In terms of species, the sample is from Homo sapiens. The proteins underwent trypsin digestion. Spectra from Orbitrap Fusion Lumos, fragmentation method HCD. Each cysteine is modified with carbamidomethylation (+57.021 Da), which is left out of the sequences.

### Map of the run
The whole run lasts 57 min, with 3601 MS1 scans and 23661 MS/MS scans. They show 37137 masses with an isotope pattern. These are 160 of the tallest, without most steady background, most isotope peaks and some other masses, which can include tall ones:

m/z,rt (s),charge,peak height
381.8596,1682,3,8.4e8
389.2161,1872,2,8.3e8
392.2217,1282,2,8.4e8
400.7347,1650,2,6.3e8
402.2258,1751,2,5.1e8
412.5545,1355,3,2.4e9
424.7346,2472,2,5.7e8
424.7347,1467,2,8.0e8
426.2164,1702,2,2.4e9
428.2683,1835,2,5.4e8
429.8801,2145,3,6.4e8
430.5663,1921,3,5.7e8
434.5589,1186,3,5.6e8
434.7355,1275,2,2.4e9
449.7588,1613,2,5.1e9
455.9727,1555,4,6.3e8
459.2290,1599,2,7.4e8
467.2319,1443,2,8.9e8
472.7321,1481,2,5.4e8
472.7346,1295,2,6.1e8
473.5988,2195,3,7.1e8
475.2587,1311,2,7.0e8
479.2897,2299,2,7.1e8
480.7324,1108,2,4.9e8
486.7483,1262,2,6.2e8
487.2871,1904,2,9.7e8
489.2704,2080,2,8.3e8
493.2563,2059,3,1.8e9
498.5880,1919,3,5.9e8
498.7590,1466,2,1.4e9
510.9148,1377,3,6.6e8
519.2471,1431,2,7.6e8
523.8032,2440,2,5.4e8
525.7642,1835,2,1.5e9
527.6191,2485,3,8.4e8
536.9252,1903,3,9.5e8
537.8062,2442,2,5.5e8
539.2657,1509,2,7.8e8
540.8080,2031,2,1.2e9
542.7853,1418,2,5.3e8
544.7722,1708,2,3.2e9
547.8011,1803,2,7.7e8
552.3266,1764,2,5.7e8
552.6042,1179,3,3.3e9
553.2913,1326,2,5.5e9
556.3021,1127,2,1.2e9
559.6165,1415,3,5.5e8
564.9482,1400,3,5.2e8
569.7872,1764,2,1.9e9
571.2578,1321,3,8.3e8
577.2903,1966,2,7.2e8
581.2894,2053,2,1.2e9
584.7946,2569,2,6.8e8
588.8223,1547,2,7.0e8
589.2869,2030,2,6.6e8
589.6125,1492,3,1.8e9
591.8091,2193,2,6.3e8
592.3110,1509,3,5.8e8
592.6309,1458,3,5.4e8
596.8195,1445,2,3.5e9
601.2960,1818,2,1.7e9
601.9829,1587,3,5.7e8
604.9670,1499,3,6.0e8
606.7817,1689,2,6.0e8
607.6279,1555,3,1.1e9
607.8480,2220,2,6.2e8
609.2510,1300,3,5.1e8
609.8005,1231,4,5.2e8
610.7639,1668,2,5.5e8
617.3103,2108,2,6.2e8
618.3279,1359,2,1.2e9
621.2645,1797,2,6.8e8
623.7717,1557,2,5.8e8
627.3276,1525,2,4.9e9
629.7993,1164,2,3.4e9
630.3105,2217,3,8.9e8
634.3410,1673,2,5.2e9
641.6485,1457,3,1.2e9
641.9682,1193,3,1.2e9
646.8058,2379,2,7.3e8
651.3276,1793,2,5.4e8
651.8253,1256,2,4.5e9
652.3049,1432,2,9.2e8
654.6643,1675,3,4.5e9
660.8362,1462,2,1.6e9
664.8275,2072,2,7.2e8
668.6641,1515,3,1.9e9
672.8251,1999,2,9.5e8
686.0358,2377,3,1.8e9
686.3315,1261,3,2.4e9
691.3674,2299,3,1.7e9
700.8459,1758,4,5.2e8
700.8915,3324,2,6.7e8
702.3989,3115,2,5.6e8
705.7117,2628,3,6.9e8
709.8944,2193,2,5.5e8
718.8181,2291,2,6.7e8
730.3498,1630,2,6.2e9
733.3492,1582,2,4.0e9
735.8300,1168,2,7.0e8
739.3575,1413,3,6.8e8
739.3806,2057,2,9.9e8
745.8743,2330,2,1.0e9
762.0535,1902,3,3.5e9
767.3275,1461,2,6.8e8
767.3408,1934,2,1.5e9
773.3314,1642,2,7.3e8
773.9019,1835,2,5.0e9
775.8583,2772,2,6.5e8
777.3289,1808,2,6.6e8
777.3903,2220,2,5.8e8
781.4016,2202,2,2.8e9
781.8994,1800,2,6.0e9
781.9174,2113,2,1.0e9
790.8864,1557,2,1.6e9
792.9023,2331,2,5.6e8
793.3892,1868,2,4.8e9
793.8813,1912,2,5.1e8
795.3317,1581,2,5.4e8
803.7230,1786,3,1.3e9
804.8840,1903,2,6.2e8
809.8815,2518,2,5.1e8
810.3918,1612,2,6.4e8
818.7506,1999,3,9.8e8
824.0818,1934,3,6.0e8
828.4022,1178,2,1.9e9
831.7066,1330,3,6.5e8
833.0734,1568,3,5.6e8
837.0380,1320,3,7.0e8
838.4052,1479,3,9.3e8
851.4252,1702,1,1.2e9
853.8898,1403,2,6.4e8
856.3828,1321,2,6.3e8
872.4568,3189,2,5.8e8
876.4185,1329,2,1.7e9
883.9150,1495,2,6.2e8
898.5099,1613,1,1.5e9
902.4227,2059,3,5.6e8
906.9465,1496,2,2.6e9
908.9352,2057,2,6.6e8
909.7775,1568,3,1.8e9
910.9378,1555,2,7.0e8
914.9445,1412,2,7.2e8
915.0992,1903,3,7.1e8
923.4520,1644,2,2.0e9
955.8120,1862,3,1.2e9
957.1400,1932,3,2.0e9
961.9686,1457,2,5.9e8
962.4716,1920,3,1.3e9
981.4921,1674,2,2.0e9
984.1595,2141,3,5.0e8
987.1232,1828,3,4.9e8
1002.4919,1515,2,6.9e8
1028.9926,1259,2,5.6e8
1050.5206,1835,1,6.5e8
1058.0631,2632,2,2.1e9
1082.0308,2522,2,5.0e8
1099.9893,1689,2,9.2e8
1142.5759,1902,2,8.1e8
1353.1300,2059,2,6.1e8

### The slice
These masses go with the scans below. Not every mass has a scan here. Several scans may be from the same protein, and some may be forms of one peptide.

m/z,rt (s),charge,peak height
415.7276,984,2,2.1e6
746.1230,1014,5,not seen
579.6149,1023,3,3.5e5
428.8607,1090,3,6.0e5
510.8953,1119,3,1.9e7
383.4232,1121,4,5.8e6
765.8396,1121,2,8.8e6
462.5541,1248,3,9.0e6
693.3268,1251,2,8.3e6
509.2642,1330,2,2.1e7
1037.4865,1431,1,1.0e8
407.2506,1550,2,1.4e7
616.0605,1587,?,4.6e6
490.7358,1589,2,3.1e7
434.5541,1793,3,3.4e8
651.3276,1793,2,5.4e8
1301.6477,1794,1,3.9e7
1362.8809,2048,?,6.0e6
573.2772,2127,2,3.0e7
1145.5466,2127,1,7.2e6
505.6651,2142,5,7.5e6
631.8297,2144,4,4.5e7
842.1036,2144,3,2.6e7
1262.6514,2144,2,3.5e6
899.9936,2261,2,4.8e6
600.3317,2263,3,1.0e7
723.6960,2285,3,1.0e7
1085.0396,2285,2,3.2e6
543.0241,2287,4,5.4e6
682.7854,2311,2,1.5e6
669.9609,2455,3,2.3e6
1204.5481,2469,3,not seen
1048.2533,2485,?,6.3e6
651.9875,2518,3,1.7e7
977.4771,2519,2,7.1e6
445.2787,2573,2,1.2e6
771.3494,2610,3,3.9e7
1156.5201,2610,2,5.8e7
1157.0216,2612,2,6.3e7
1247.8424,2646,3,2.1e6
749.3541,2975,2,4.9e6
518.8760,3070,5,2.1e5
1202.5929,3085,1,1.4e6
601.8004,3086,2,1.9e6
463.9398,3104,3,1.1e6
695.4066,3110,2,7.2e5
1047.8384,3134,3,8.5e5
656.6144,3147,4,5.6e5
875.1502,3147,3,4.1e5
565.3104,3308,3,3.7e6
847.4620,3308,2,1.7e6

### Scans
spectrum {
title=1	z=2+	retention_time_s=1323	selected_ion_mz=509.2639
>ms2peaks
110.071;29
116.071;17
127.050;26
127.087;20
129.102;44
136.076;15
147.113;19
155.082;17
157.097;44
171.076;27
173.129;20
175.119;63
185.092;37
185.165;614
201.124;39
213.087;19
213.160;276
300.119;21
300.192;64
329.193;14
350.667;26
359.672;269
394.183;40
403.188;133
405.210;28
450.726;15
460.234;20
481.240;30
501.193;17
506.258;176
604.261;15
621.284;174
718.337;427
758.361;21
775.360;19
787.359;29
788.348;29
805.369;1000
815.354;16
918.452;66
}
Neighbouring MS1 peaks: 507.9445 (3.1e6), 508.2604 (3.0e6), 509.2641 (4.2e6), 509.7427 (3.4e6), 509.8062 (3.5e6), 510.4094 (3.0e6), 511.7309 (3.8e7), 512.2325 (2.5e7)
Shortlist:
* VISPDTTER: 99%
What each peak is: 175.12 (y1), 405.21 (y3), 506.26 (y4), 621.28 (y5), 718.34 (y6), 359.67 (y6 2+), 805.37 (y7), 403.19 (y7 2+), 918.45 (y8), 213.16 (b2), 300.19 (b3), 604.26 (y5-NH3), 350.67 (y6-H2O 2+), 787.36 (y7-H2O), 788.35 (y7-NH3), 394.18 (y7-H2O 2+), 450.73 (y8-H2O 2+), 185.17 (a2), 157.10 (internal-SP-CO), 173.13 (internal-IS-CO), 185.09 (internal-SP), 201.12 (internal-IS), 213.09 (internal-PD), 300.12 (internal-SPD)

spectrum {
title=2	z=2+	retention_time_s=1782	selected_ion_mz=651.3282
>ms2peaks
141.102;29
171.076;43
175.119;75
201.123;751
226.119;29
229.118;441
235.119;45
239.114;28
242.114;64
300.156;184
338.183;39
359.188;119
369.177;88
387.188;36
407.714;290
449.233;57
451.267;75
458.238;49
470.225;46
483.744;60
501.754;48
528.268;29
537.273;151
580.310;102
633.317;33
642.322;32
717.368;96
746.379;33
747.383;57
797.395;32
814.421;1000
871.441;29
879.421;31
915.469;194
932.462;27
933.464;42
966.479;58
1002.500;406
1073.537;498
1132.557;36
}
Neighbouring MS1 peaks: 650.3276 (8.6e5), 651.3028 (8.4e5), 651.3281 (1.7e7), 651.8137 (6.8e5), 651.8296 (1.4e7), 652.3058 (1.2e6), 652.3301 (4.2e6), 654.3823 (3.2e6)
Shortlist:
* DIASTPHELYR: 99%
What each peak is: 175.12 (y1), 338.18 (y2), 451.27 (y3), 580.31 (y4), 717.37 (y5), 359.19 (y5 2+), 814.42 (y6), 407.71 (y6 2+), 915.47 (y7), 458.24 (y7 2+), 1002.50 (y8), 501.75 (y8 2+), 1073.54 (y9), 537.27 (y9 2+), 229.12 (b2), 300.16 (b3), 387.19 (b4), 797.40 (y6-NH3), 449.23 (y7-H2O 2+), 528.27 (y9-H2O 2+), 369.18 (b4-H2O), 470.23 (b5-H2O), 201.12 (a2), 642.32 (precursor-H2O 2+), 235.12 (internal-PH)

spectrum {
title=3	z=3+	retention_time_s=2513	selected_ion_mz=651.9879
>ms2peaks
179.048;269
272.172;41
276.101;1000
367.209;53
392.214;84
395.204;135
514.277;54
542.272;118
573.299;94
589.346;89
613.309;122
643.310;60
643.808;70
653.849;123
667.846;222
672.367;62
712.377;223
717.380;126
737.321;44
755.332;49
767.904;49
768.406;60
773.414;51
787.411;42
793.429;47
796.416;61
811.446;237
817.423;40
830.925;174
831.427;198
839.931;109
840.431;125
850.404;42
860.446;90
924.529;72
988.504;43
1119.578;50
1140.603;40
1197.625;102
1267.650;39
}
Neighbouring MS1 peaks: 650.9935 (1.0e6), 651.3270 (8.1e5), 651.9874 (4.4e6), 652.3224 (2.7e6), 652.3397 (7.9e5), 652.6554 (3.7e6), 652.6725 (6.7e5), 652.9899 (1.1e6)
Shortlist:
* GTVHFAVVITDGHVTGSPC: 99%
What each peak is: 179.05 (y1), 276.10 (y2), 395.20 (b4), 542.27 (b5), 613.31 (b6), 712.38 (b7), 811.45 (b8), 924.53 (b9), 1140.60 (b11), 1197.63 (b12), 667.85 (b13 2+), 717.38 (b14 2+), 767.90 (b15 2+), 796.42 (b16 2+), 839.93 (b17 2+), 793.43 (b8-H2O), 787.41 (b16-H2O 2+), 830.93 (b17-H2O 2+), 367.21 (a4), 514.28 (a5), 768.41 (b15 2+ isotope), 831.43 (b17-H2O 2+ isotope), 840.43 (b17 2+ isotope)

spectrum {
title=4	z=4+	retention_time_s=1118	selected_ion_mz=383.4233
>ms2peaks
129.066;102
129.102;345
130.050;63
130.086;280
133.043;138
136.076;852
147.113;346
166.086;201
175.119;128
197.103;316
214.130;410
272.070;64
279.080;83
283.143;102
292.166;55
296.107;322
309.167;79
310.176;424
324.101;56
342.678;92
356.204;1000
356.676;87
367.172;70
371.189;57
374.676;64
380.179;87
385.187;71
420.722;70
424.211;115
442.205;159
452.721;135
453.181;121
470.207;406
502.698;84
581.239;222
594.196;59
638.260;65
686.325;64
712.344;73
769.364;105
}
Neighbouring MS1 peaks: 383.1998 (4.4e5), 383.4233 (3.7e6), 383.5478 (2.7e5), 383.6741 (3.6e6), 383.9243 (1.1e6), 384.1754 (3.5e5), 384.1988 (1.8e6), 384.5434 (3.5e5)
Shortlist:
* VM[+15.9949]KHEAYGECYK: 90%
What each peak is: 147.11 (y1), 310.18 (y2), 470.21 (y3), 712.34 (b6), 356.68 (b6 2+), 129.10 (y1-H2O), 130.09 (y1-NH3), 292.17 (y2-H2O), 453.18 (y3-NH3), 581.24 (y4-H2O), 638.26 (y5-H2O), 133.04 (imm C(cam)), 136.08 (imm Y)

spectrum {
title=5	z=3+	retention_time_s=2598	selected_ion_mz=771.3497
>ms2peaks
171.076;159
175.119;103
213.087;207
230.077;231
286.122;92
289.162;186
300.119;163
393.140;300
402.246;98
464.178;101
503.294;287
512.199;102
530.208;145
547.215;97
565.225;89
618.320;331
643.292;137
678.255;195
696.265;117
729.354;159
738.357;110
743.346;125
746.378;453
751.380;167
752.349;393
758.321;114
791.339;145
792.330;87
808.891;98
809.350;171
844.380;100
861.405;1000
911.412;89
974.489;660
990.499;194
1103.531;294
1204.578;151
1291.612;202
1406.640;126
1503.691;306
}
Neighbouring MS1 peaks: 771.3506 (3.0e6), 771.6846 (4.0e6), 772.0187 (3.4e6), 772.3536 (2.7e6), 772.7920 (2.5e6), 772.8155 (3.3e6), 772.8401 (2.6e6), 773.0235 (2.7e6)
Shortlist:
* NDYATMLPDSTEIDQDTINR: 99%
What each peak is: 175.12 (y1), 289.16 (y2), 402.25 (y3), 503.29 (y4), 618.32 (y5), 746.38 (y6), 861.41 (y7), 974.49 (y8), 1103.53 (y9), 1204.58 (y10), 1291.61 (y11), 1406.64 (y12), 1503.69 (y13), 752.35 (y13 2+), 808.89 (y14 2+), 230.08 (b2), 393.14 (b3), 464.18 (b4), 565.23 (b5), 696.27 (b6), 809.35 (b7), 729.35 (y6-NH3), 844.38 (y7-NH3), 743.35 (y13-H2O 2+), 547.22 (b5-H2O), 678.26 (b6-H2O), 791.34 (b7-H2O), 792.33 (b7-NH3), 213.09 (internal-PD), 300.12 (internal-PDS), 530.21 (internal-PDSTE), 643.29 (internal-PDSTEI)

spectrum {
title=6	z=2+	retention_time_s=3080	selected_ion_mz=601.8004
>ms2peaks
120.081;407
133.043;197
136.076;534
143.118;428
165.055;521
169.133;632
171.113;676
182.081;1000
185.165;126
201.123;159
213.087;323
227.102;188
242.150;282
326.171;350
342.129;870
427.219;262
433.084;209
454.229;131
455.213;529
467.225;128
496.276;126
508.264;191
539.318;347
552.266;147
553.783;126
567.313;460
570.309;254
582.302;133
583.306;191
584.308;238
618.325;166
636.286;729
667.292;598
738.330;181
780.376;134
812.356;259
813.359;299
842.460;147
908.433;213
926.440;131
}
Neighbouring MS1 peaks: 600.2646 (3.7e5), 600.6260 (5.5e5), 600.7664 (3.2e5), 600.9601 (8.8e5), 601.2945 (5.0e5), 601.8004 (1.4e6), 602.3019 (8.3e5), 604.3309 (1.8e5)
Shortlist:
* GLAPDLPEDLY: 99%
What each peak is: 182.08 (y1), 636.29 (y5), 171.11 (b2), 242.15 (b3), 454.23 (b5), 567.31 (b6), 908.43 (b9), 143.12 (a2), 539.32 (a6), 326.17 (internal-PDL), 342.13 (internal-PED), 455.21 (internal-DLPE), 552.27 (internal-PDLPE), 667.29 (internal-PDLPED), 136.08 (imm Y)

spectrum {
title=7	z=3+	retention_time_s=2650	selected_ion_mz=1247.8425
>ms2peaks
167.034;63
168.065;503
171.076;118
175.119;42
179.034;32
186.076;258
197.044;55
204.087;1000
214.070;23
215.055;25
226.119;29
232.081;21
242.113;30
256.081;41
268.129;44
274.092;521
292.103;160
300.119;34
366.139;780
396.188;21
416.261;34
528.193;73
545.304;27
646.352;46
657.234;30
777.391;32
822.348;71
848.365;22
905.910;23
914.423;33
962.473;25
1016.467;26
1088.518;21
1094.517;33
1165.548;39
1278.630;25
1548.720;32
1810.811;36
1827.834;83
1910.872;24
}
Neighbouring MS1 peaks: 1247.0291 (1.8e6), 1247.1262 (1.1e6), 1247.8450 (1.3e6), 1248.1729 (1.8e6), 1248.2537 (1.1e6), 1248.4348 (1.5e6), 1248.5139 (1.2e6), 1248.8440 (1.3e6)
Shortlist: no reliable match

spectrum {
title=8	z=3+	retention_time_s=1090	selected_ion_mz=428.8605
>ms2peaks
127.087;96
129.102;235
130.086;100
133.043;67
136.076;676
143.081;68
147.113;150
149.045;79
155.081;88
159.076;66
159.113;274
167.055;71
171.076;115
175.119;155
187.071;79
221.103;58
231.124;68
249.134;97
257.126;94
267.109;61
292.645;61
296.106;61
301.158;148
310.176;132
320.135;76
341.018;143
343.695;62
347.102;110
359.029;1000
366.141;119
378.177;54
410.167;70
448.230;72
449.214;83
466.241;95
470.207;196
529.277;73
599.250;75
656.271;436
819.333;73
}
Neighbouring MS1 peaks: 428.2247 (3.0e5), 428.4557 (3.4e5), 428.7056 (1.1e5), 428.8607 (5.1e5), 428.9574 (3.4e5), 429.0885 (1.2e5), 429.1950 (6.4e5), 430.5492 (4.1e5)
Compared with scan 4, the neutral mass is about 246.10 Da lighter. Recurring here: scan 4's y1, y2 and y3. Moved by the same mass: scan 4's b6 to 466.24 (b4 here).
Shortlist:
* KHEAYGECYK: 99%
What each peak is: 147.11 (y1), 310.18 (y2), 470.21 (y3), 599.25 (y4), 656.27 (y5), 819.33 (y6), 410.17 (y6 2+), 466.24 (b4), 129.10 (y1-H2O), 130.09 (y1-NH3), 249.13 (b2-NH3), 378.18 (b3-NH3), 448.23 (b4-H2O), 449.21 (b4-NH3), 347.10 (internal-GEC), 133.04 (imm C(cam)), 136.08 (imm Y)

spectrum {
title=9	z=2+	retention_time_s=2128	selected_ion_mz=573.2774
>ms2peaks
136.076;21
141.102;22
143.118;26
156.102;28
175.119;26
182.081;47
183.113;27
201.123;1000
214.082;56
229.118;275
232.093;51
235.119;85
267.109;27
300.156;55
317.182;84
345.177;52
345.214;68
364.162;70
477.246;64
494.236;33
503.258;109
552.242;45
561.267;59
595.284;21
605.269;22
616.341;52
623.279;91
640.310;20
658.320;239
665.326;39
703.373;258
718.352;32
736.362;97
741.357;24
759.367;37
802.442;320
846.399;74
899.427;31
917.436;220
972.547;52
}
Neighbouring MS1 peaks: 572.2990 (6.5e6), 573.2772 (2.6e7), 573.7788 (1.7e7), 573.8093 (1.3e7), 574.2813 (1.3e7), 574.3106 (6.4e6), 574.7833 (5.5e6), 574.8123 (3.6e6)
Compared with scan 2, this peptide measures about 156.10 Da lighter. The peaks in common include scan 2's b2 and b3. Shifted by that mass: that scan's y2 to 182.08 (y1 here), y5 to 561.27 (y4 here), y6 to 658.32 (y5 here), y7 to 759.37 (y6 here), y8 to 846.40 (y7 here).
Shortlist:
* DIASTPHELY: 99%
What each peak is: 182.08 (y1), 561.27 (y4), 658.32 (y5), 759.37 (y6), 846.40 (y7), 917.44 (y8), 229.12 (b2), 300.16 (b3), 640.31 (y5-H2O), 741.36 (y6-H2O), 899.43 (y8-H2O), 201.12 (a2), 235.12 (internal-PH), 267.11 (internal-HE), 364.16 (internal-PHE), 477.25 (internal-PHEL), 136.08 (imm Y)

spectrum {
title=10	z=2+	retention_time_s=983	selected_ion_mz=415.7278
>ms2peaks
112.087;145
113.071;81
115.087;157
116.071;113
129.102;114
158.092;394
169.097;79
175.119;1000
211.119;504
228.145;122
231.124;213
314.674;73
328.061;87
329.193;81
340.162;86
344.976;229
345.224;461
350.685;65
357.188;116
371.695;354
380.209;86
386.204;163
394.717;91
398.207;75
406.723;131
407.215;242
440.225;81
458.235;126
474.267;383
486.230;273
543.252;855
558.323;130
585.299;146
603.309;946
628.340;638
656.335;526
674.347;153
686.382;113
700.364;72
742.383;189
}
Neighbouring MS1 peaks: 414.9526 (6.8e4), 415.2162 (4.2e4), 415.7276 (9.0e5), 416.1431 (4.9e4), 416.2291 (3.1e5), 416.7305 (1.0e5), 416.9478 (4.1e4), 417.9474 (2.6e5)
Shortlist:
* AREEGIR: 95%
What each peak is: 175.12 (y1), 345.22 (y3), 474.27 (y4), 603.31 (y5), 380.21 (y6 2+), 228.15 (b2), 357.19 (b3), 486.23 (b4), 543.25 (b5), 656.34 (b6), 158.09 (y1-NH3), 585.30 (y5-H2O), 742.38 (y6-NH3), 371.70 (y6-NH3 2+), 211.12 (b2-NH3), 340.16 (b3-NH3), 329.19 (a3), 458.24 (a4), 628.34 (a6), 406.72 (precursor-H2O 2+), 407.22 (precursor-NH3 2+), 112.09 (imm R-NH3)

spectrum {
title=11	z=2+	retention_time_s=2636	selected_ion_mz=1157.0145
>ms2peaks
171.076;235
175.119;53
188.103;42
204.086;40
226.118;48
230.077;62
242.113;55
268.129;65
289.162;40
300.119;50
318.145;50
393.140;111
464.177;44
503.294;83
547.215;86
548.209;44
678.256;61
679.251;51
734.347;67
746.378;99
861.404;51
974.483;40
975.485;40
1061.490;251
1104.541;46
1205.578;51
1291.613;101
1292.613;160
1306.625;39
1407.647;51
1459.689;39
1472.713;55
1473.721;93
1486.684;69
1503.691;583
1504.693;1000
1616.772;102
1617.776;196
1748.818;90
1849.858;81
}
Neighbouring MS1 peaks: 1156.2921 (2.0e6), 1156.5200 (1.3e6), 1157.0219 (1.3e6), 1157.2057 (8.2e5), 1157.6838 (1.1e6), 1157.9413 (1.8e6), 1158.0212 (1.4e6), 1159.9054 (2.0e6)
Shortlist: not identified

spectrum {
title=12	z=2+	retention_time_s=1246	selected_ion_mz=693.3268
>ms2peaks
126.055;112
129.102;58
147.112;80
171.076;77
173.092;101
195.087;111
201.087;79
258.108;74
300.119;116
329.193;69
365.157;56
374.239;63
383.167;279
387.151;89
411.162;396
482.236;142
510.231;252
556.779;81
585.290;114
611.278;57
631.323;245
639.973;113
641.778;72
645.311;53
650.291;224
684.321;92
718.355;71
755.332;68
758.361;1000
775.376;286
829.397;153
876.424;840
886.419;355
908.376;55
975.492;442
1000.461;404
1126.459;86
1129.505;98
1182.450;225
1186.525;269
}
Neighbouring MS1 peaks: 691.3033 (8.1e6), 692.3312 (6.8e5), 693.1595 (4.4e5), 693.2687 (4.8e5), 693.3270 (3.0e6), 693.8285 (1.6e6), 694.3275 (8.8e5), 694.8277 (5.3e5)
Shortlist:
* TDGHVTGSPCGGIK: 99%
What each peak is: 147.11 (y1), 374.24 (y4), 631.32 (y6), 718.36 (y7), 775.38 (y8), 876.42 (y9), 975.49 (y10), 556.78 (y11 2+), 585.29 (y12 2+), 411.16 (b4), 510.23 (b5), 611.28 (b6), 755.33 (b8), 1126.46 (b12), 129.10 (y1-H2O), 650.29 (b7-H2O), 383.17 (a4), 482.24 (a5), 684.32 (precursor-H2O 2+), 195.09 (internal-GH)

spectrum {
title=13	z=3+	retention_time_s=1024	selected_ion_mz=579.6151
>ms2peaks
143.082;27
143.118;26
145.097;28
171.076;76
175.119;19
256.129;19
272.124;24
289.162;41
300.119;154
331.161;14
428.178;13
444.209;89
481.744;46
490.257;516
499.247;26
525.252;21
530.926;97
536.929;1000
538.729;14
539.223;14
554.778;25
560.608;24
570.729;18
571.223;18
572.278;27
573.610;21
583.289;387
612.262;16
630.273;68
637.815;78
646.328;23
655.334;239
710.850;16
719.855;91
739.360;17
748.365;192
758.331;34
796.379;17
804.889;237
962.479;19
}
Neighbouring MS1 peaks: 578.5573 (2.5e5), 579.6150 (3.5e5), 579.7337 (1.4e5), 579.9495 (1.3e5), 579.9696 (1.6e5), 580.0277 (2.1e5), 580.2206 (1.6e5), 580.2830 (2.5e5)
Shortlist: no reliable match

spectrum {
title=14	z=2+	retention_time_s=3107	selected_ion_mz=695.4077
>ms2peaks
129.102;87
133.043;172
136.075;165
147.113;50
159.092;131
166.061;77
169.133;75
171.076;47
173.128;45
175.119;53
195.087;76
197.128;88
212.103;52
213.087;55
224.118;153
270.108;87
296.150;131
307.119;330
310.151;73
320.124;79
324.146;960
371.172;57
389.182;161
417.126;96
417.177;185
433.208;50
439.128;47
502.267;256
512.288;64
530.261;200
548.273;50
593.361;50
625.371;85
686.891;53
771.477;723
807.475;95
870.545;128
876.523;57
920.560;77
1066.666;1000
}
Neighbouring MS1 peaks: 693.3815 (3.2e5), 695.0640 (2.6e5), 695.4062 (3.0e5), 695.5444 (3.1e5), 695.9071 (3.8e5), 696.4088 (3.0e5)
Shortlist:
* WHPVVPPFGLIK: 90%
What each peak is: 147.11 (y1), 771.48 (y7), 870.55 (y8), 1066.67 (y10), 324.15 (b2), 129.10 (y1-H2O), 296.15 (a2), 686.89 (precursor-NH3 2+), 169.13 (internal-PV-CO), 197.13 (internal-PV), 512.29 (internal-PPFGL), 625.37 (internal-PPFGLI), 159.09 (imm W)

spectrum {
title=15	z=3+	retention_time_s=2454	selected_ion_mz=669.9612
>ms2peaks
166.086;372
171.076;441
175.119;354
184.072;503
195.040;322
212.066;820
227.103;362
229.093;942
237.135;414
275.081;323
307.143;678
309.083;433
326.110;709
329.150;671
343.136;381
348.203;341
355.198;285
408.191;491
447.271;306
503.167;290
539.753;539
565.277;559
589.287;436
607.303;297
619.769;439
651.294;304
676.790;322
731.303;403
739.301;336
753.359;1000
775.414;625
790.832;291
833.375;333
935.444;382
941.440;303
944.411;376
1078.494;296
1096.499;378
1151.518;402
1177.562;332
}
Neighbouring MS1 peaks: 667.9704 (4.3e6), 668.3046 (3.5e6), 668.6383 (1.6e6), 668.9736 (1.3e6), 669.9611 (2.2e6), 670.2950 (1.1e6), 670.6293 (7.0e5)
Shortlist:
* NNNCPEKTDCPIHVYF: 99%
What each peak is: 166.09 (y1), 329.15 (y2), 565.28 (y4), 775.41 (y6), 935.44 (y7), 1151.52 (y9), 753.36 (y12 2+), 833.38 (y13 2+), 229.09 (b2), 343.14 (b3), 503.17 (b4), 790.83 (b13 2+), 212.07 (b2-NH3), 326.11 (b3-NH3), 227.10 (internal-PE), 237.14 (internal-HV), 275.08 (internal-NC), 348.20 (internal-PIH), 355.20 (internal-PEK), 447.27 (internal-PIHV), 731.30 (internal-PEKTDC)

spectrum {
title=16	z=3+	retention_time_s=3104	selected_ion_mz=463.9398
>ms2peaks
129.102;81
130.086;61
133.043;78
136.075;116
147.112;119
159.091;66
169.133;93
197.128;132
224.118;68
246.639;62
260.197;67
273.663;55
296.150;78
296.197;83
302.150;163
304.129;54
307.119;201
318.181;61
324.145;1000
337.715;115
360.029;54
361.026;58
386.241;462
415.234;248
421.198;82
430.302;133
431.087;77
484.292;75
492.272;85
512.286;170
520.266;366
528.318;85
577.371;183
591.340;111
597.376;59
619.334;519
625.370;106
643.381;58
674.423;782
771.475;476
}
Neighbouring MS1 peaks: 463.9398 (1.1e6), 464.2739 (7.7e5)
Same neutral mass as scan 14, in a different charge state and at about the same time. Shared peaks include scan 14's b2, y1 and y7.
Shortlist:
* WHPVVPPFGLIK: 99%
What each peak is: 147.11 (y1), 260.20 (y2), 430.30 (y4), 577.37 (y5), 674.42 (y6), 337.72 (y6 2+), 771.48 (y7), 386.24 (y7 2+), 324.15 (b2), 421.20 (b3), 520.27 (b4), 619.33 (b5), 129.10 (y1-H2O), 130.09 (y1-NH3), 296.15 (a2), 492.27 (a4), 591.34 (a5), 169.13 (internal-PV-CO), 197.13 (internal-PV), 296.20 (internal-PVV), 302.15 (internal-PFG), 318.18 (internal-FGL), 415.23 (internal-PFGL), 512.29 (internal-PPFGL), 528.32 (internal-PFGLI), 625.37 (internal-PPFGLI), 159.09 (imm W)

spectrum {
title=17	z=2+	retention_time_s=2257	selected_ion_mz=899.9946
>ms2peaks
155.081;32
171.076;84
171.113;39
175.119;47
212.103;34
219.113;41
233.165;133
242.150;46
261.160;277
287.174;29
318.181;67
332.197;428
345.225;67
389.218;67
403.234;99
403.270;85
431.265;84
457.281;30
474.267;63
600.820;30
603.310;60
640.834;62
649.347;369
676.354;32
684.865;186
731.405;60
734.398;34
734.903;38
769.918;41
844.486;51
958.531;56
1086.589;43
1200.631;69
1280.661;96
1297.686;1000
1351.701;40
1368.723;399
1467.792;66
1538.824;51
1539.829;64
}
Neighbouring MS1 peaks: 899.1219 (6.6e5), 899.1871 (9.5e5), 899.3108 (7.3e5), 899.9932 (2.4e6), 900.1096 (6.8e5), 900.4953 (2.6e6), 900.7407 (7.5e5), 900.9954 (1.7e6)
Shortlist:
* LFAVAPNQNLKEQ[+0.9840]GLR: 99%
What each peak is: 175.12 (y1), 345.23 (y3), 474.27 (y4), 603.31 (y5), 731.41 (y6), 844.49 (y7), 958.53 (y8), 1086.59 (y9), 1200.63 (y10), 600.82 (y10 2+), 1297.69 (y11), 649.35 (y11 2+), 1368.72 (y12), 684.87 (y12 2+), 1467.79 (y13), 734.40 (y13 2+), 1538.82 (y14), 769.92 (y14 2+), 261.16 (b2), 332.20 (b3), 431.27 (b4), 1280.66 (y11-NH3), 640.83 (y11-NH3 2+), 1351.70 (y12-NH3), 676.35 (y12-NH3 2+), 233.17 (a2), 403.27 (a4), 171.11 (internal-AV), 212.10 (internal-PN), 219.11 (internal-FA), 242.15 (internal-AVA), 318.18 (internal-FAV), 389.22 (internal-FAVA), 734.90 (y13 2+ isotope), 1539.83 (y14 isotope)

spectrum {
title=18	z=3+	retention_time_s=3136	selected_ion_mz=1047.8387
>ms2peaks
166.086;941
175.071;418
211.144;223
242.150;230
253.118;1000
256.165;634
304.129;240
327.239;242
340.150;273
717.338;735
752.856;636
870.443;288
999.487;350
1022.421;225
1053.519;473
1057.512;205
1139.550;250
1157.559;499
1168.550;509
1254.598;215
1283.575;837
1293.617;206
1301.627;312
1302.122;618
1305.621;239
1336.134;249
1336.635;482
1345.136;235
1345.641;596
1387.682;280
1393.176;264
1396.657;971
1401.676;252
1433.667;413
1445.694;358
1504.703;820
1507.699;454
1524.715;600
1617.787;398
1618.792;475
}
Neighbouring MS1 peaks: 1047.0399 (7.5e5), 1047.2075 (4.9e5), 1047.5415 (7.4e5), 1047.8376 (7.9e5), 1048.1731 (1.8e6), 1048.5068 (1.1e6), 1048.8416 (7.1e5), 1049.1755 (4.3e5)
Shortlist:
* VGVVQYSHEGTFEAIQLDDERIDSLSSF: 99%
What each peak is: 166.09 (y1), 253.12 (y2), 340.15 (y3), 1053.52 (y9), 1168.55 (y10), 1283.58 (y11), 1396.66 (y12), 1524.72 (y13), 256.17 (b3), 870.44 (b8), 999.49 (b9), 1157.56 (b11), 1433.67 (b13), 717.34 (b13 2+), 1504.70 (b14), 752.86 (b14 2+), 1617.79 (b15), 1301.63 (b23 2+), 1345.14 (b24 2+), 1401.68 (b25 2+), 1507.70 (y13-NH3), 1139.55 (b11-H2O), 1336.13 (b24-H2O 2+), 1336.64 (b24-NH3 2+), 1393.18 (b25-NH3 2+), 175.07 (internal-SS), 242.15 (internal-IQ), 1302.12 (b23 2+ isotope), 1345.64 (b24 2+ isotope), 1618.79 (b15 isotope)

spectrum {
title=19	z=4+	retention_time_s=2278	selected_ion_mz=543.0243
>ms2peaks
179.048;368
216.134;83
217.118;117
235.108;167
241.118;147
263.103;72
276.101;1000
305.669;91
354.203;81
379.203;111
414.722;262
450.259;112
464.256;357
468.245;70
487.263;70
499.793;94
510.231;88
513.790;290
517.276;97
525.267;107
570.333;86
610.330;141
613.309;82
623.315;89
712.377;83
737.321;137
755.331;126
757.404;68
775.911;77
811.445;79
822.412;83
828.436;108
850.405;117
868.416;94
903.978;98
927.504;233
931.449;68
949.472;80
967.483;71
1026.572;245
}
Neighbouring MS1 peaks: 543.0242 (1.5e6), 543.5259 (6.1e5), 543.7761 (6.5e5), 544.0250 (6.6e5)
Against scan 3, the neutral mass is about 215.13 Da heavier. The peaks in common include that scan's y1 and y2. Shifted by that mass: that scan's b4 to 610.33 (b6 here), b5 to 757.40 (b7 here), b6 to 828.44 (b8 here), b7 to 927.50 (b9 here), b8 to 1026.57 (b10 here).
Shortlist:
* SKGTVHFAVVITDGHVTGSPC: 99%
What each peak is: 179.05 (y1), 276.10 (y2), 216.13 (b2), 610.33 (b6), 305.67 (b6 2+), 757.40 (b7), 379.20 (b7 2+), 828.44 (b8), 414.72 (b8 2+), 927.50 (b9), 464.26 (b9 2+), 1026.57 (b10), 513.79 (b10 2+), 570.33 (b11 2+), 517.28 (b15 3+), 903.98 (b18 2+)

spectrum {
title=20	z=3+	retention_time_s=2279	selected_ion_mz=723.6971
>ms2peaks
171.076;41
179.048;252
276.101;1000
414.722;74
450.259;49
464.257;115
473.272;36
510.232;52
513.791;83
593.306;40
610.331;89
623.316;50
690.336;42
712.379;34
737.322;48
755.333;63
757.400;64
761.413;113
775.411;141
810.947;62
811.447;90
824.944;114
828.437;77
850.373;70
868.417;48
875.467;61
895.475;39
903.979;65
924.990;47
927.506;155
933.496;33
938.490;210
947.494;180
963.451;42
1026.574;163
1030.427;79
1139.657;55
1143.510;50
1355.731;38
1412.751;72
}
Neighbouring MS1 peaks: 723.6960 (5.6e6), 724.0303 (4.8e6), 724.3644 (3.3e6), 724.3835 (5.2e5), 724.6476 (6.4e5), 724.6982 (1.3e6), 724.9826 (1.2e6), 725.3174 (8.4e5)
Same neutral mass as scan 19, in a different charge state and at about the same time. Recurring here: that scan's b8 2+, b9, b9 2+, b10, b10 2+, b18 2+, y1 and y2.
Shortlist:
* SKGTVHFAVVITDGHVTGSPC: 99%
What each peak is: 179.05 (y1), 276.10 (y2), 1030.43 (y10), 1143.51 (y11), 473.27 (b5), 610.33 (b6), 757.40 (b7), 828.44 (b8), 414.72 (b8 2+), 927.51 (b9), 464.26 (b9 2+), 1026.57 (b10), 513.79 (b10 2+), 1139.66 (b11), 1355.73 (b13), 1412.75 (b14), 775.41 (b15 2+), 824.94 (b16 2+), 875.47 (b17 2+), 903.98 (b18 2+), 947.49 (b19 2+), 593.31 (b6-NH3), 938.49 (b19-H2O 2+)

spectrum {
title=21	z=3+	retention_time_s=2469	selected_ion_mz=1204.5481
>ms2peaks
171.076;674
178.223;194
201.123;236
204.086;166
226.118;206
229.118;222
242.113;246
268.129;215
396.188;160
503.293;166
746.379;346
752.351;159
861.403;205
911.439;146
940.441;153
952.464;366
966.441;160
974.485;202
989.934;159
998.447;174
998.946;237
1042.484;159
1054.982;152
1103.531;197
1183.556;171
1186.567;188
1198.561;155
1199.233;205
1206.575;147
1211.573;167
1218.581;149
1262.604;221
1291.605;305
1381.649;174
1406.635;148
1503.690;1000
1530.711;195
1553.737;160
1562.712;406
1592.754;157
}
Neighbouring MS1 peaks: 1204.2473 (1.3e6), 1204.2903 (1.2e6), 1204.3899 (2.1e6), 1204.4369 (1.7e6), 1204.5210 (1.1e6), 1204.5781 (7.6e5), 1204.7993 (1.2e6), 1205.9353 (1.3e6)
Relative to scan 5, this peptide measures about 1299.60 Da heavier. The peaks in common include that scan's y6, y7, y8, y9, y11, y12, y13 and y13 2+.
Shortlist:
* DIASTPHELYRN[+0.9840]DYATM[+15.9949]LPDSTEIDQDTINR: 50%
* DIASTP[+15.9949]HELYRN[+0.9840]DYATMLPDSTEIDQDTINR: 30%
* something unlisted: 20%
The site of the modification is ambiguous.
What each peak is for the leading candidate: 503.29 (y4), 746.38 (y6), 861.40 (y7), 974.49 (y8), 1103.53 (y9), 1291.61 (y11), 1406.64 (y12), 1503.69 (y13), 752.35 (y13 2+), 1562.71 (y26 2+), 229.12 (b2), 998.45 (b17 2+), 1054.98 (b18 2+), 1186.57 (y10-H2O), 1530.71 (y26-CH4SO 2+), 989.93 (b17-NH3 2+), 201.12 (a2), 998.95 (b17 2+ isotope)

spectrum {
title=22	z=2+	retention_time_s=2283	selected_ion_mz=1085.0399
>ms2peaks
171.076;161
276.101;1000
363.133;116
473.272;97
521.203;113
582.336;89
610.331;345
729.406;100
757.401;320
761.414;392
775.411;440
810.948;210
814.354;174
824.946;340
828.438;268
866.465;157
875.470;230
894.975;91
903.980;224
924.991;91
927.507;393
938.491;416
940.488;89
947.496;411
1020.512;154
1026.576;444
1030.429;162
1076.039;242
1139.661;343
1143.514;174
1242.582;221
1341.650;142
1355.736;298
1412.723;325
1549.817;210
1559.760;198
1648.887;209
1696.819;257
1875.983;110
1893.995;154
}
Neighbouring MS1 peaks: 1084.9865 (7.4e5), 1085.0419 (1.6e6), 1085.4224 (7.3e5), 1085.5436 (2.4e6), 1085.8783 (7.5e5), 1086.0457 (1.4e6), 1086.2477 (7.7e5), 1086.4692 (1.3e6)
Same neutral mass as scan 19, at another charge and at about the same time. Recurring here: scan 19's b6, b7, b8, b9, b10, b18 2+ and y2.
Shortlist:
* SKGTVHFAVVITDGHVTGSPC: 99%
What each peak is: 276.10 (y2), 363.13 (y3), 521.20 (y5), 814.35 (y8), 1030.43 (y10), 1143.51 (y11), 1242.58 (y12), 1341.65 (y13), 1559.76 (y15), 1696.82 (y16), 473.27 (b5), 610.33 (b6), 757.40 (b7), 828.44 (b8), 927.51 (b9), 1026.58 (b10), 1139.66 (b11), 1355.74 (b13), 1549.82 (b15), 775.41 (b15 2+), 1648.89 (b16), 824.95 (b16 2+), 875.47 (b17 2+), 903.98 (b18 2+), 1894.00 (b19), 947.50 (b19 2+), 866.47 (b17-H2O 2+), 894.98 (b18-H2O 2+), 1875.98 (b19-H2O), 938.49 (b19-H2O 2+), 582.34 (a6), 729.41 (a7), 1076.04 (precursor-H2O 2+)

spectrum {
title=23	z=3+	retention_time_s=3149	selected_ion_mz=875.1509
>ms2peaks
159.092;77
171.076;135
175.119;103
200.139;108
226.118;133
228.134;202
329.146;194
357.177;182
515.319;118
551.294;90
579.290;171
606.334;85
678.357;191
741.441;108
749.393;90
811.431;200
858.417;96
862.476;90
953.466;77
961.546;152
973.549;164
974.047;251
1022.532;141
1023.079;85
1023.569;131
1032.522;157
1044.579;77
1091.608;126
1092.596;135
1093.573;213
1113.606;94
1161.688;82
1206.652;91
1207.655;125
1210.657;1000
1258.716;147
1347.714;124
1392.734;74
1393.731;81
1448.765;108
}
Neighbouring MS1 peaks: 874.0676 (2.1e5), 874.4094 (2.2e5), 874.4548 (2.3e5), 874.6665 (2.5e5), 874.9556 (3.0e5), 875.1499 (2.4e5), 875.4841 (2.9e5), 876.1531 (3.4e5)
Shortlist:
* AEQLHVALVTLTHPSGEVWGPLIR: 99%
What each peak is: 175.12 (y1), 741.44 (y6), 1113.61 (y10), 1210.66 (y11), 1347.71 (y12), 1448.77 (y13), 973.55 (y18 2+), 1023.08 (y19 2+), 1091.61 (y20 2+), 329.15 (b3), 579.29 (b5), 678.36 (b6), 749.39 (b7), 862.48 (b8), 961.55 (b9), 1044.58 (b10-H2O), 1258.72 (b12-H2O), 551.29 (a5), 159.09 (imm W), 974.05 (y18 2+ isotope)

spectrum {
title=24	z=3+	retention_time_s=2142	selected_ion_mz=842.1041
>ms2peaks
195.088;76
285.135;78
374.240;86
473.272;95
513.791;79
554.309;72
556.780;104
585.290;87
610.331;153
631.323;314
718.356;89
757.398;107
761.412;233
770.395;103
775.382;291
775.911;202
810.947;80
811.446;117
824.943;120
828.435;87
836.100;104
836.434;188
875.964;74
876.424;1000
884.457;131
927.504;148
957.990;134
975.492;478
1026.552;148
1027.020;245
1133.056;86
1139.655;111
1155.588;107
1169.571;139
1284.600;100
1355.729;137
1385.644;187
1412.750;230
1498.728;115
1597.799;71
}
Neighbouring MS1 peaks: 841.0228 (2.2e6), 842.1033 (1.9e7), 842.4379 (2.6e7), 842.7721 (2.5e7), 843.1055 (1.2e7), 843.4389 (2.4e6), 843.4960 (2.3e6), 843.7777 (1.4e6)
Relative to scan 20, the neutral mass is about 355.22 Da heavier. Shared peaks include scan 20's b7, b8, b9, b10 2+, b11, b13, b14 and b16 2+. Shifted by that mass: that scan's y2 to 631.32 (y6 here), y10 to 1385.64 (y14 here), y11 to 1498.73 (y15 here).
Shortlist:
* SKGTVHFAVVITDGHVTGSPCGGIK: 99%
What each peak is: 374.24 (y4), 631.32 (y6), 718.36 (y7), 775.38 (y8), 876.42 (y9), 975.49 (y10), 556.78 (y11 2+), 1169.57 (y12), 585.29 (y12 2+), 1284.60 (y13), 1385.64 (y14), 1498.73 (y15), 1597.80 (y16), 884.46 (y18 2+), 957.99 (y19 2+), 770.40 (y23 3+), 473.27 (b5), 610.33 (b6), 757.40 (b7), 828.44 (b8), 927.50 (b9), 513.79 (b10 2+), 1139.66 (b11), 1355.73 (b13), 1412.75 (b14), 824.94 (b16 2+), 1133.06 (b23 2+), 836.10 (precursor-H2O 3+), 836.43 (precursor-NH3 3+), 195.09 (internal-GH), 285.14 (internal-HF)

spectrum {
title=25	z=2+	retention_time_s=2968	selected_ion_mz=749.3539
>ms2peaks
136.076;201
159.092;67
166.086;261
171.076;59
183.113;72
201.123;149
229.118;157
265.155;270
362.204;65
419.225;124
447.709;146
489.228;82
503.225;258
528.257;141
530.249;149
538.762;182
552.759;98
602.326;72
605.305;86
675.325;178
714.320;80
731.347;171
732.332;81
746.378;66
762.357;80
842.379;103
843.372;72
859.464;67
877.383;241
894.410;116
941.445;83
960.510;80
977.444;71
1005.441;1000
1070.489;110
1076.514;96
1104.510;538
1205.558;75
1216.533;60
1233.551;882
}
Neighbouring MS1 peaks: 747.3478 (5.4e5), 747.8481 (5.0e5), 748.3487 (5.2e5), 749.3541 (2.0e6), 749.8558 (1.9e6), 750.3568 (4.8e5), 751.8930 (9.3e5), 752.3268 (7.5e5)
Shortlist:
* YGGLHFSDQVEVF: 99%
What each peak is: 166.09 (y1), 265.16 (y2), 528.26 (b5), 675.33 (b6), 762.36 (b7), 877.38 (b8), 1005.44 (b9), 503.23 (b9 2+), 1104.51 (b10), 552.76 (b10 2+), 1233.55 (b11), 1216.53 (b11-NH3), 977.44 (a9), 1076.51 (a10), 1205.56 (a11), 201.12 (internal-VE-CO), 229.12 (internal-VE), 136.08 (imm Y)

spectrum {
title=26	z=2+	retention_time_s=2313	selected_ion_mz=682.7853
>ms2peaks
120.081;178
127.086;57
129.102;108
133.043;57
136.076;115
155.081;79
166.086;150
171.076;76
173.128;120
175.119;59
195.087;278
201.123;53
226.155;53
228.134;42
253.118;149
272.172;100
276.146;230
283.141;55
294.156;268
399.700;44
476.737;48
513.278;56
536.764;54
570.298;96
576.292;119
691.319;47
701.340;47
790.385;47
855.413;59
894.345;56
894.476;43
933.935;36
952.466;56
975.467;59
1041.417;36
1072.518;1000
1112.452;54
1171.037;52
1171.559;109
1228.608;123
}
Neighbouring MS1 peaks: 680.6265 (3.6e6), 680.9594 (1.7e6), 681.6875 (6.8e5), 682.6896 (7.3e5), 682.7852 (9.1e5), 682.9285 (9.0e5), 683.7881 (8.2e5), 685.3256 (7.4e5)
Shortlist:
* YKEENDDFASF: 85%
* something unlisted: 15%
What each peak is: 166.09 (y1), 253.12 (y2), 894.35 (b7), 1041.42 (b8), 1112.45 (b9), 120.08 (imm F), 136.08 (imm Y)

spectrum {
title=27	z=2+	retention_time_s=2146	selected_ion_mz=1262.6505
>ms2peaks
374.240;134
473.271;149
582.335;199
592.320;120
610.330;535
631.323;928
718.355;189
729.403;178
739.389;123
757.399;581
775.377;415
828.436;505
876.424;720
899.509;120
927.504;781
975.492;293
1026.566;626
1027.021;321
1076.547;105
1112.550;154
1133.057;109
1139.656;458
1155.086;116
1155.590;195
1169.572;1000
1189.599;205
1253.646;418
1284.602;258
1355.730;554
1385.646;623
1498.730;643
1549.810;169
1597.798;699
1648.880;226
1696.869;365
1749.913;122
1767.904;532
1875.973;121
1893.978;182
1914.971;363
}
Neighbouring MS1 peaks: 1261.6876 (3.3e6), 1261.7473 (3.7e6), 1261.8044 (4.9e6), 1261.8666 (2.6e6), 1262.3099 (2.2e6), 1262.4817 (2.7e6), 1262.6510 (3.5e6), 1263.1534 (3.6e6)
Same neutral mass as scan 24, at another charge and at about the same time. The peaks in common include that scan's y8, y9, y10, y12, y13, y14, y15 and y16.
Shortlist:
* SKGTVHFAVVITDGHVTGSPCGGIK: 99%
What each peak is: 374.24 (y4), 631.32 (y6), 718.36 (y7), 775.38 (y8), 876.42 (y9), 975.49 (y10), 1112.55 (y11), 1169.57 (y12), 1284.60 (y13), 1385.65 (y14), 1498.73 (y15), 1597.80 (y16), 1696.87 (y17), 1767.90 (y18), 1914.97 (y19), 1155.09 (y23 2+), 473.27 (b5), 610.33 (b6), 757.40 (b7), 828.44 (b8), 927.50 (b9), 1026.57 (b10), 1139.66 (b11), 1355.73 (b13), 1549.81 (b15), 1648.88 (b16), 1749.91 (b17), 1893.98 (b19), 1133.06 (b23 2+), 1189.60 (b24 2+), 592.32 (b6-H2O), 739.39 (b7-H2O), 1875.97 (b19-H2O), 582.34 (a6), 729.40 (a7), 899.51 (a9), 1253.65 (precursor-H2O 2+), 1155.59 (y23 2+ isotope)

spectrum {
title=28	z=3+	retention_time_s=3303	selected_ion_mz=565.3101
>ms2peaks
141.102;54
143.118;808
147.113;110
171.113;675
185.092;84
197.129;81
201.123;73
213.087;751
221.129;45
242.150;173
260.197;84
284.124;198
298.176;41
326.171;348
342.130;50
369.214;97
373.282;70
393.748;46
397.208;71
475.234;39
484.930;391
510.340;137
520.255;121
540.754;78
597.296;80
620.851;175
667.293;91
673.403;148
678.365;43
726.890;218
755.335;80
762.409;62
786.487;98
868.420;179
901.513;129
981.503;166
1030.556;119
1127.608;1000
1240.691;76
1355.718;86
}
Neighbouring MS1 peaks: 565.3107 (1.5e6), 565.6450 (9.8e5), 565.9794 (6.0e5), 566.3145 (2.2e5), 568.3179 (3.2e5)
Against scan 6, this peptide measures about 491.32 Da heavier. The peaks in common include scan 6's b2 and b3. Shifted by that mass: scan 6's y1 to 673.40 (y5 here), y5 to 1127.61 (y9 here).
Shortlist:
* GLAPDLPEDLYHLIK: 99%
What each peak is: 147.11 (y1), 260.20 (y2), 373.28 (y3), 510.34 (y4), 673.40 (y5), 786.49 (y6), 393.75 (y6 2+), 901.51 (y7), 1030.56 (y8), 1127.61 (y9), 1240.69 (y10), 620.85 (y10 2+), 1355.72 (y11), 678.37 (y11 2+), 726.89 (y12 2+), 484.93 (y12 3+), 762.41 (y13 2+), 171.11 (b2), 242.15 (b3), 143.12 (a2), 185.09 (internal-PD-CO), 213.09 (internal-PD), 284.12 (internal-APD), 326.17 (internal-PDL), 342.13 (internal-PED), 397.21 (internal-LAPD), 667.29 (internal-PDLPED), 755.34 (internal-PEDLYH)

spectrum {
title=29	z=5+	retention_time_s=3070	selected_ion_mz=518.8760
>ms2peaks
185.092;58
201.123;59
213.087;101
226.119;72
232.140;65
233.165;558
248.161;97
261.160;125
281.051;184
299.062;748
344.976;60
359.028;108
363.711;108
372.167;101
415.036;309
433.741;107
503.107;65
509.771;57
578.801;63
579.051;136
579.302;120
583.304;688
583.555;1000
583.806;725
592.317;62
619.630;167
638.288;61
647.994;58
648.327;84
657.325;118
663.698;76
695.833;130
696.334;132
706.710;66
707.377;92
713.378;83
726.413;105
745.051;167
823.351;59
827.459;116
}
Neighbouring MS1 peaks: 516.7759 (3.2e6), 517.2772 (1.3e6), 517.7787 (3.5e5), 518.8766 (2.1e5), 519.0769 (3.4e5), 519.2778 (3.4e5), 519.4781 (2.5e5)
Shortlist:
* FLPDEGKLQHLENELTHDIITK: 90%
What each peak is: 248.16 (y2), 726.41 (y6), 363.71 (y6 2+), 827.46 (y7), 592.32 (y10 2+), 713.38 (y12 2+), 663.70 (y17 3+), 706.71 (y18 3+), 745.05 (y19 3+), 261.16 (b2), 583.30 (b10 2+), 583.81 (y10-NH3 2+), 648.33 (y11-NH3 2+), 233.17 (a2), 185.09 (internal-PD-CO), 213.09 (internal-PD)

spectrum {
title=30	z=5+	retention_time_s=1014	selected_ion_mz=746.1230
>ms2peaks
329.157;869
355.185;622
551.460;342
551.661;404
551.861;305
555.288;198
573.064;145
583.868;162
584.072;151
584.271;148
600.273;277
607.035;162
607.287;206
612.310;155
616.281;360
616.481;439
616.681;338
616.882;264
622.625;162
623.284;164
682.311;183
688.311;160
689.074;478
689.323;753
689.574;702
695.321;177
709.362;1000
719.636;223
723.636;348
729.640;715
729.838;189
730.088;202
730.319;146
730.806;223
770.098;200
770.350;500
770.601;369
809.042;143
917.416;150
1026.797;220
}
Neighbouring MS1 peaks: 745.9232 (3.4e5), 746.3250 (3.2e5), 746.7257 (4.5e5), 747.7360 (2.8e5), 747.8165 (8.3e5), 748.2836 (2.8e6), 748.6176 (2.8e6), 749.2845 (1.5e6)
Shortlist: unassigned

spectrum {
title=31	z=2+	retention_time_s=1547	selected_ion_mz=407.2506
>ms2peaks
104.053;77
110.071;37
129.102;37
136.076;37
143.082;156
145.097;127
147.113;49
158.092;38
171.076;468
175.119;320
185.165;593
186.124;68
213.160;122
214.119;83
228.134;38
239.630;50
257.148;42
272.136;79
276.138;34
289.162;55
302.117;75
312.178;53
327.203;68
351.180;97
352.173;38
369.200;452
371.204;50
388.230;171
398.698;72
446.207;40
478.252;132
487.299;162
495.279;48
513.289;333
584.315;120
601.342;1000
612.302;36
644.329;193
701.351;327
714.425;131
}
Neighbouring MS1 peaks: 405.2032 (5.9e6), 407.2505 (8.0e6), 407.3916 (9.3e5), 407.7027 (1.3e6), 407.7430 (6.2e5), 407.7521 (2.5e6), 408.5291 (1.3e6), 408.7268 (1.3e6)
Shortlist:
* VINVVNR: 99%
What each peak is: 175.12 (y1), 289.16 (y2), 388.23 (y3), 487.30 (y4), 601.34 (y5), 714.43 (y6), 213.16 (b2), 327.20 (b3), 158.09 (y1-NH3), 272.14 (y2-NH3), 371.20 (y3-NH3), 584.32 (y5-NH3), 185.17 (a2), 186.12 (internal-NV-CO), 214.12 (internal-NV), 228.13 (internal-IN)

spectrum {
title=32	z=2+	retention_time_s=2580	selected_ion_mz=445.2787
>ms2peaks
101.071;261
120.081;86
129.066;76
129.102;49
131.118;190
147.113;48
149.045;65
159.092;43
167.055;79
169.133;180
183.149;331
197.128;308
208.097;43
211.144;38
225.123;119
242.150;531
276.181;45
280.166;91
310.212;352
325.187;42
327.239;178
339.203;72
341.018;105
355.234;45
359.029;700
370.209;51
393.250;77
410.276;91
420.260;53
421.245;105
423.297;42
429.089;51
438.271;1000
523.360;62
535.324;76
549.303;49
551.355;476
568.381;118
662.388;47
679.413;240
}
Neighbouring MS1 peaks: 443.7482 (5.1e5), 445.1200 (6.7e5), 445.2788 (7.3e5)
Shortlist:
* LGAIGAFLK: 25%
* something unlisted: 75%
What each peak is: 147.11 (y1), 535.32 (y5), 242.15 (b3), 355.23 (b4), 129.10 (y1-H2O), 327.24 (a4), 120.08 (imm F)

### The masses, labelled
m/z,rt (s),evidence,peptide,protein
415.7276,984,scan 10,AREEGIR,COL6A2 (or a close relative)
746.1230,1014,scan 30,unassigned,-
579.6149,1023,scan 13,unassigned,-
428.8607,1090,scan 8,KHEAYGECYK,COL6A2
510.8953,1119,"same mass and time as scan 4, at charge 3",VM[+15.9949]KHEAYGECYK,COL6A2
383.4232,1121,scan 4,VM[+15.9949]KHEAYGECYK,COL6A2
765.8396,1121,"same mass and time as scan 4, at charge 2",VM[+15.9949]KHEAYGECYK,COL6A2
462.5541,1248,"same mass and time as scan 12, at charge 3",TDGHVTGSPCGGIK,COL6A2
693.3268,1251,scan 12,TDGHVTGSPCGGIK,COL6A2
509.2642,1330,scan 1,VISPDTTER,COL6A2
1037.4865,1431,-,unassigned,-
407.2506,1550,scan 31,VINVVNR,COL6A2
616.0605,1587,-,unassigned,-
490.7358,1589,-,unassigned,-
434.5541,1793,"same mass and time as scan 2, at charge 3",DIASTPHELYR,COL6A2
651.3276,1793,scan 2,DIASTPHELYR,COL6A2
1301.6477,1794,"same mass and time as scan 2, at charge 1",DIASTPHELYR,COL6A2
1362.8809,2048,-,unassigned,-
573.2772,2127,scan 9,DIASTPHELY,COL6A2
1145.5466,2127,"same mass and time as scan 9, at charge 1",DIASTPHELY,COL6A2
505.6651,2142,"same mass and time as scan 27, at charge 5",SKGTVHFAVVITDGHVTGSPCGGIK,COL6A2
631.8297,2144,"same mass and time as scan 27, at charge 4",SKGTVHFAVVITDGHVTGSPCGGIK,COL6A2
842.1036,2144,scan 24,SKGTVHFAVVITDGHVTGSPCGGIK,COL6A2
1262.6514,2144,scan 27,SKGTVHFAVVITDGHVTGSPCGGIK,COL6A2
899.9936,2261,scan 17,LFAVAPNQNLKEQ[+0.9840]GLR,COL6A2
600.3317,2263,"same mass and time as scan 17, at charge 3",LFAVAPNQNLKEQ[+0.9840]GLR,COL6A2
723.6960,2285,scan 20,SKGTVHFAVVITDGHVTGSPC,COL6A2
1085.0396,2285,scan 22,SKGTVHFAVVITDGHVTGSPC,COL6A2
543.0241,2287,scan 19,SKGTVHFAVVITDGHVTGSPC,COL6A2
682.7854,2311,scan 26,YKEENDDFASF,HRG
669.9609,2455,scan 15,NNNCPEKTDCPIHVYF,COL6A2
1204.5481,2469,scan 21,DIASTPHELYRN[+0.9840]DYATM[+15.9949]LPDSTEIDQDTINR (uncertain),"COL6A2, if the peptide is right"
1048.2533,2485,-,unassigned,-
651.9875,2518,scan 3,GTVHFAVVITDGHVTGSPC,COL6A2
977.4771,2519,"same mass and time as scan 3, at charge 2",GTVHFAVVITDGHVTGSPC,COL6A2
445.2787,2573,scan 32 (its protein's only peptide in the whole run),LGAIGAFLK (only a guess),"PANK4, if the peptide is right (rests on one peptide)"
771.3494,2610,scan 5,NDYATMLPDSTEIDQDTINR,COL6A2
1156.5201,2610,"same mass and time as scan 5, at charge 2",NDYATMLPDSTEIDQDTINR,COL6A2
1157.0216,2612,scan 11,unassigned,-
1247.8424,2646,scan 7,unassigned,-
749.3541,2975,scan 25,YGGLHFSDQVEVF,COL6A2
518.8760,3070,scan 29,FLPDEGKLQHLENELTHDIITK,SERPINA1
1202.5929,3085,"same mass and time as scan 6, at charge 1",GLAPDLPEDLY,RPS13
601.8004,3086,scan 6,GLAPDLPEDLY,RPS13
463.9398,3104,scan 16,WHPVVPPFGLIK,CHRD
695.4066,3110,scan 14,WHPVVPPFGLIK,CHRD
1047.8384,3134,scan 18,VGVVQYSHEGTFEAIQLDDERIDSLSSF,COL6A2
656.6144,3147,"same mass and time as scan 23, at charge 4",AEQLHVALVTLTHPSGEVWGPLIR,CHRD
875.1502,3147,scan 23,AEQLHVALVTLTHPSGEVWGPLIR,CHRD
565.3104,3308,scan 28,GLAPDLPEDLYHLIK,RPS13
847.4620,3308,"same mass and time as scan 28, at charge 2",GLAPDLPEDLYHLIK,RPS13

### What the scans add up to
- Scans 1, 2, 3, 4, 5, 8, 9, 10, 12, 15, 17, 18, 19, 20, 22, 24, 25, 27 and 31: 16 peptides of Collagen alpha-2(VI) chain (COL6A2, P12110). These scans cover residues 25-49, 96-108, 150-174, 180-233, 237-248, 638-644 and 660-687 of its 1019 residues. 1 of the peptides could also come from a close relative. Scan 21 may belong here too.
- Scans 6 and 28: 2 peptides of Small ribosomal subunit protein uS15 (RPS13, P62277). These scans cover residues 79-93 of its 151 residues.
- Scans 14, 16 and 23: 2 peptides of Chordin (CHRD, Q9H2X0). These scans cover residues 251-274 and 799-810 of its 955 residues.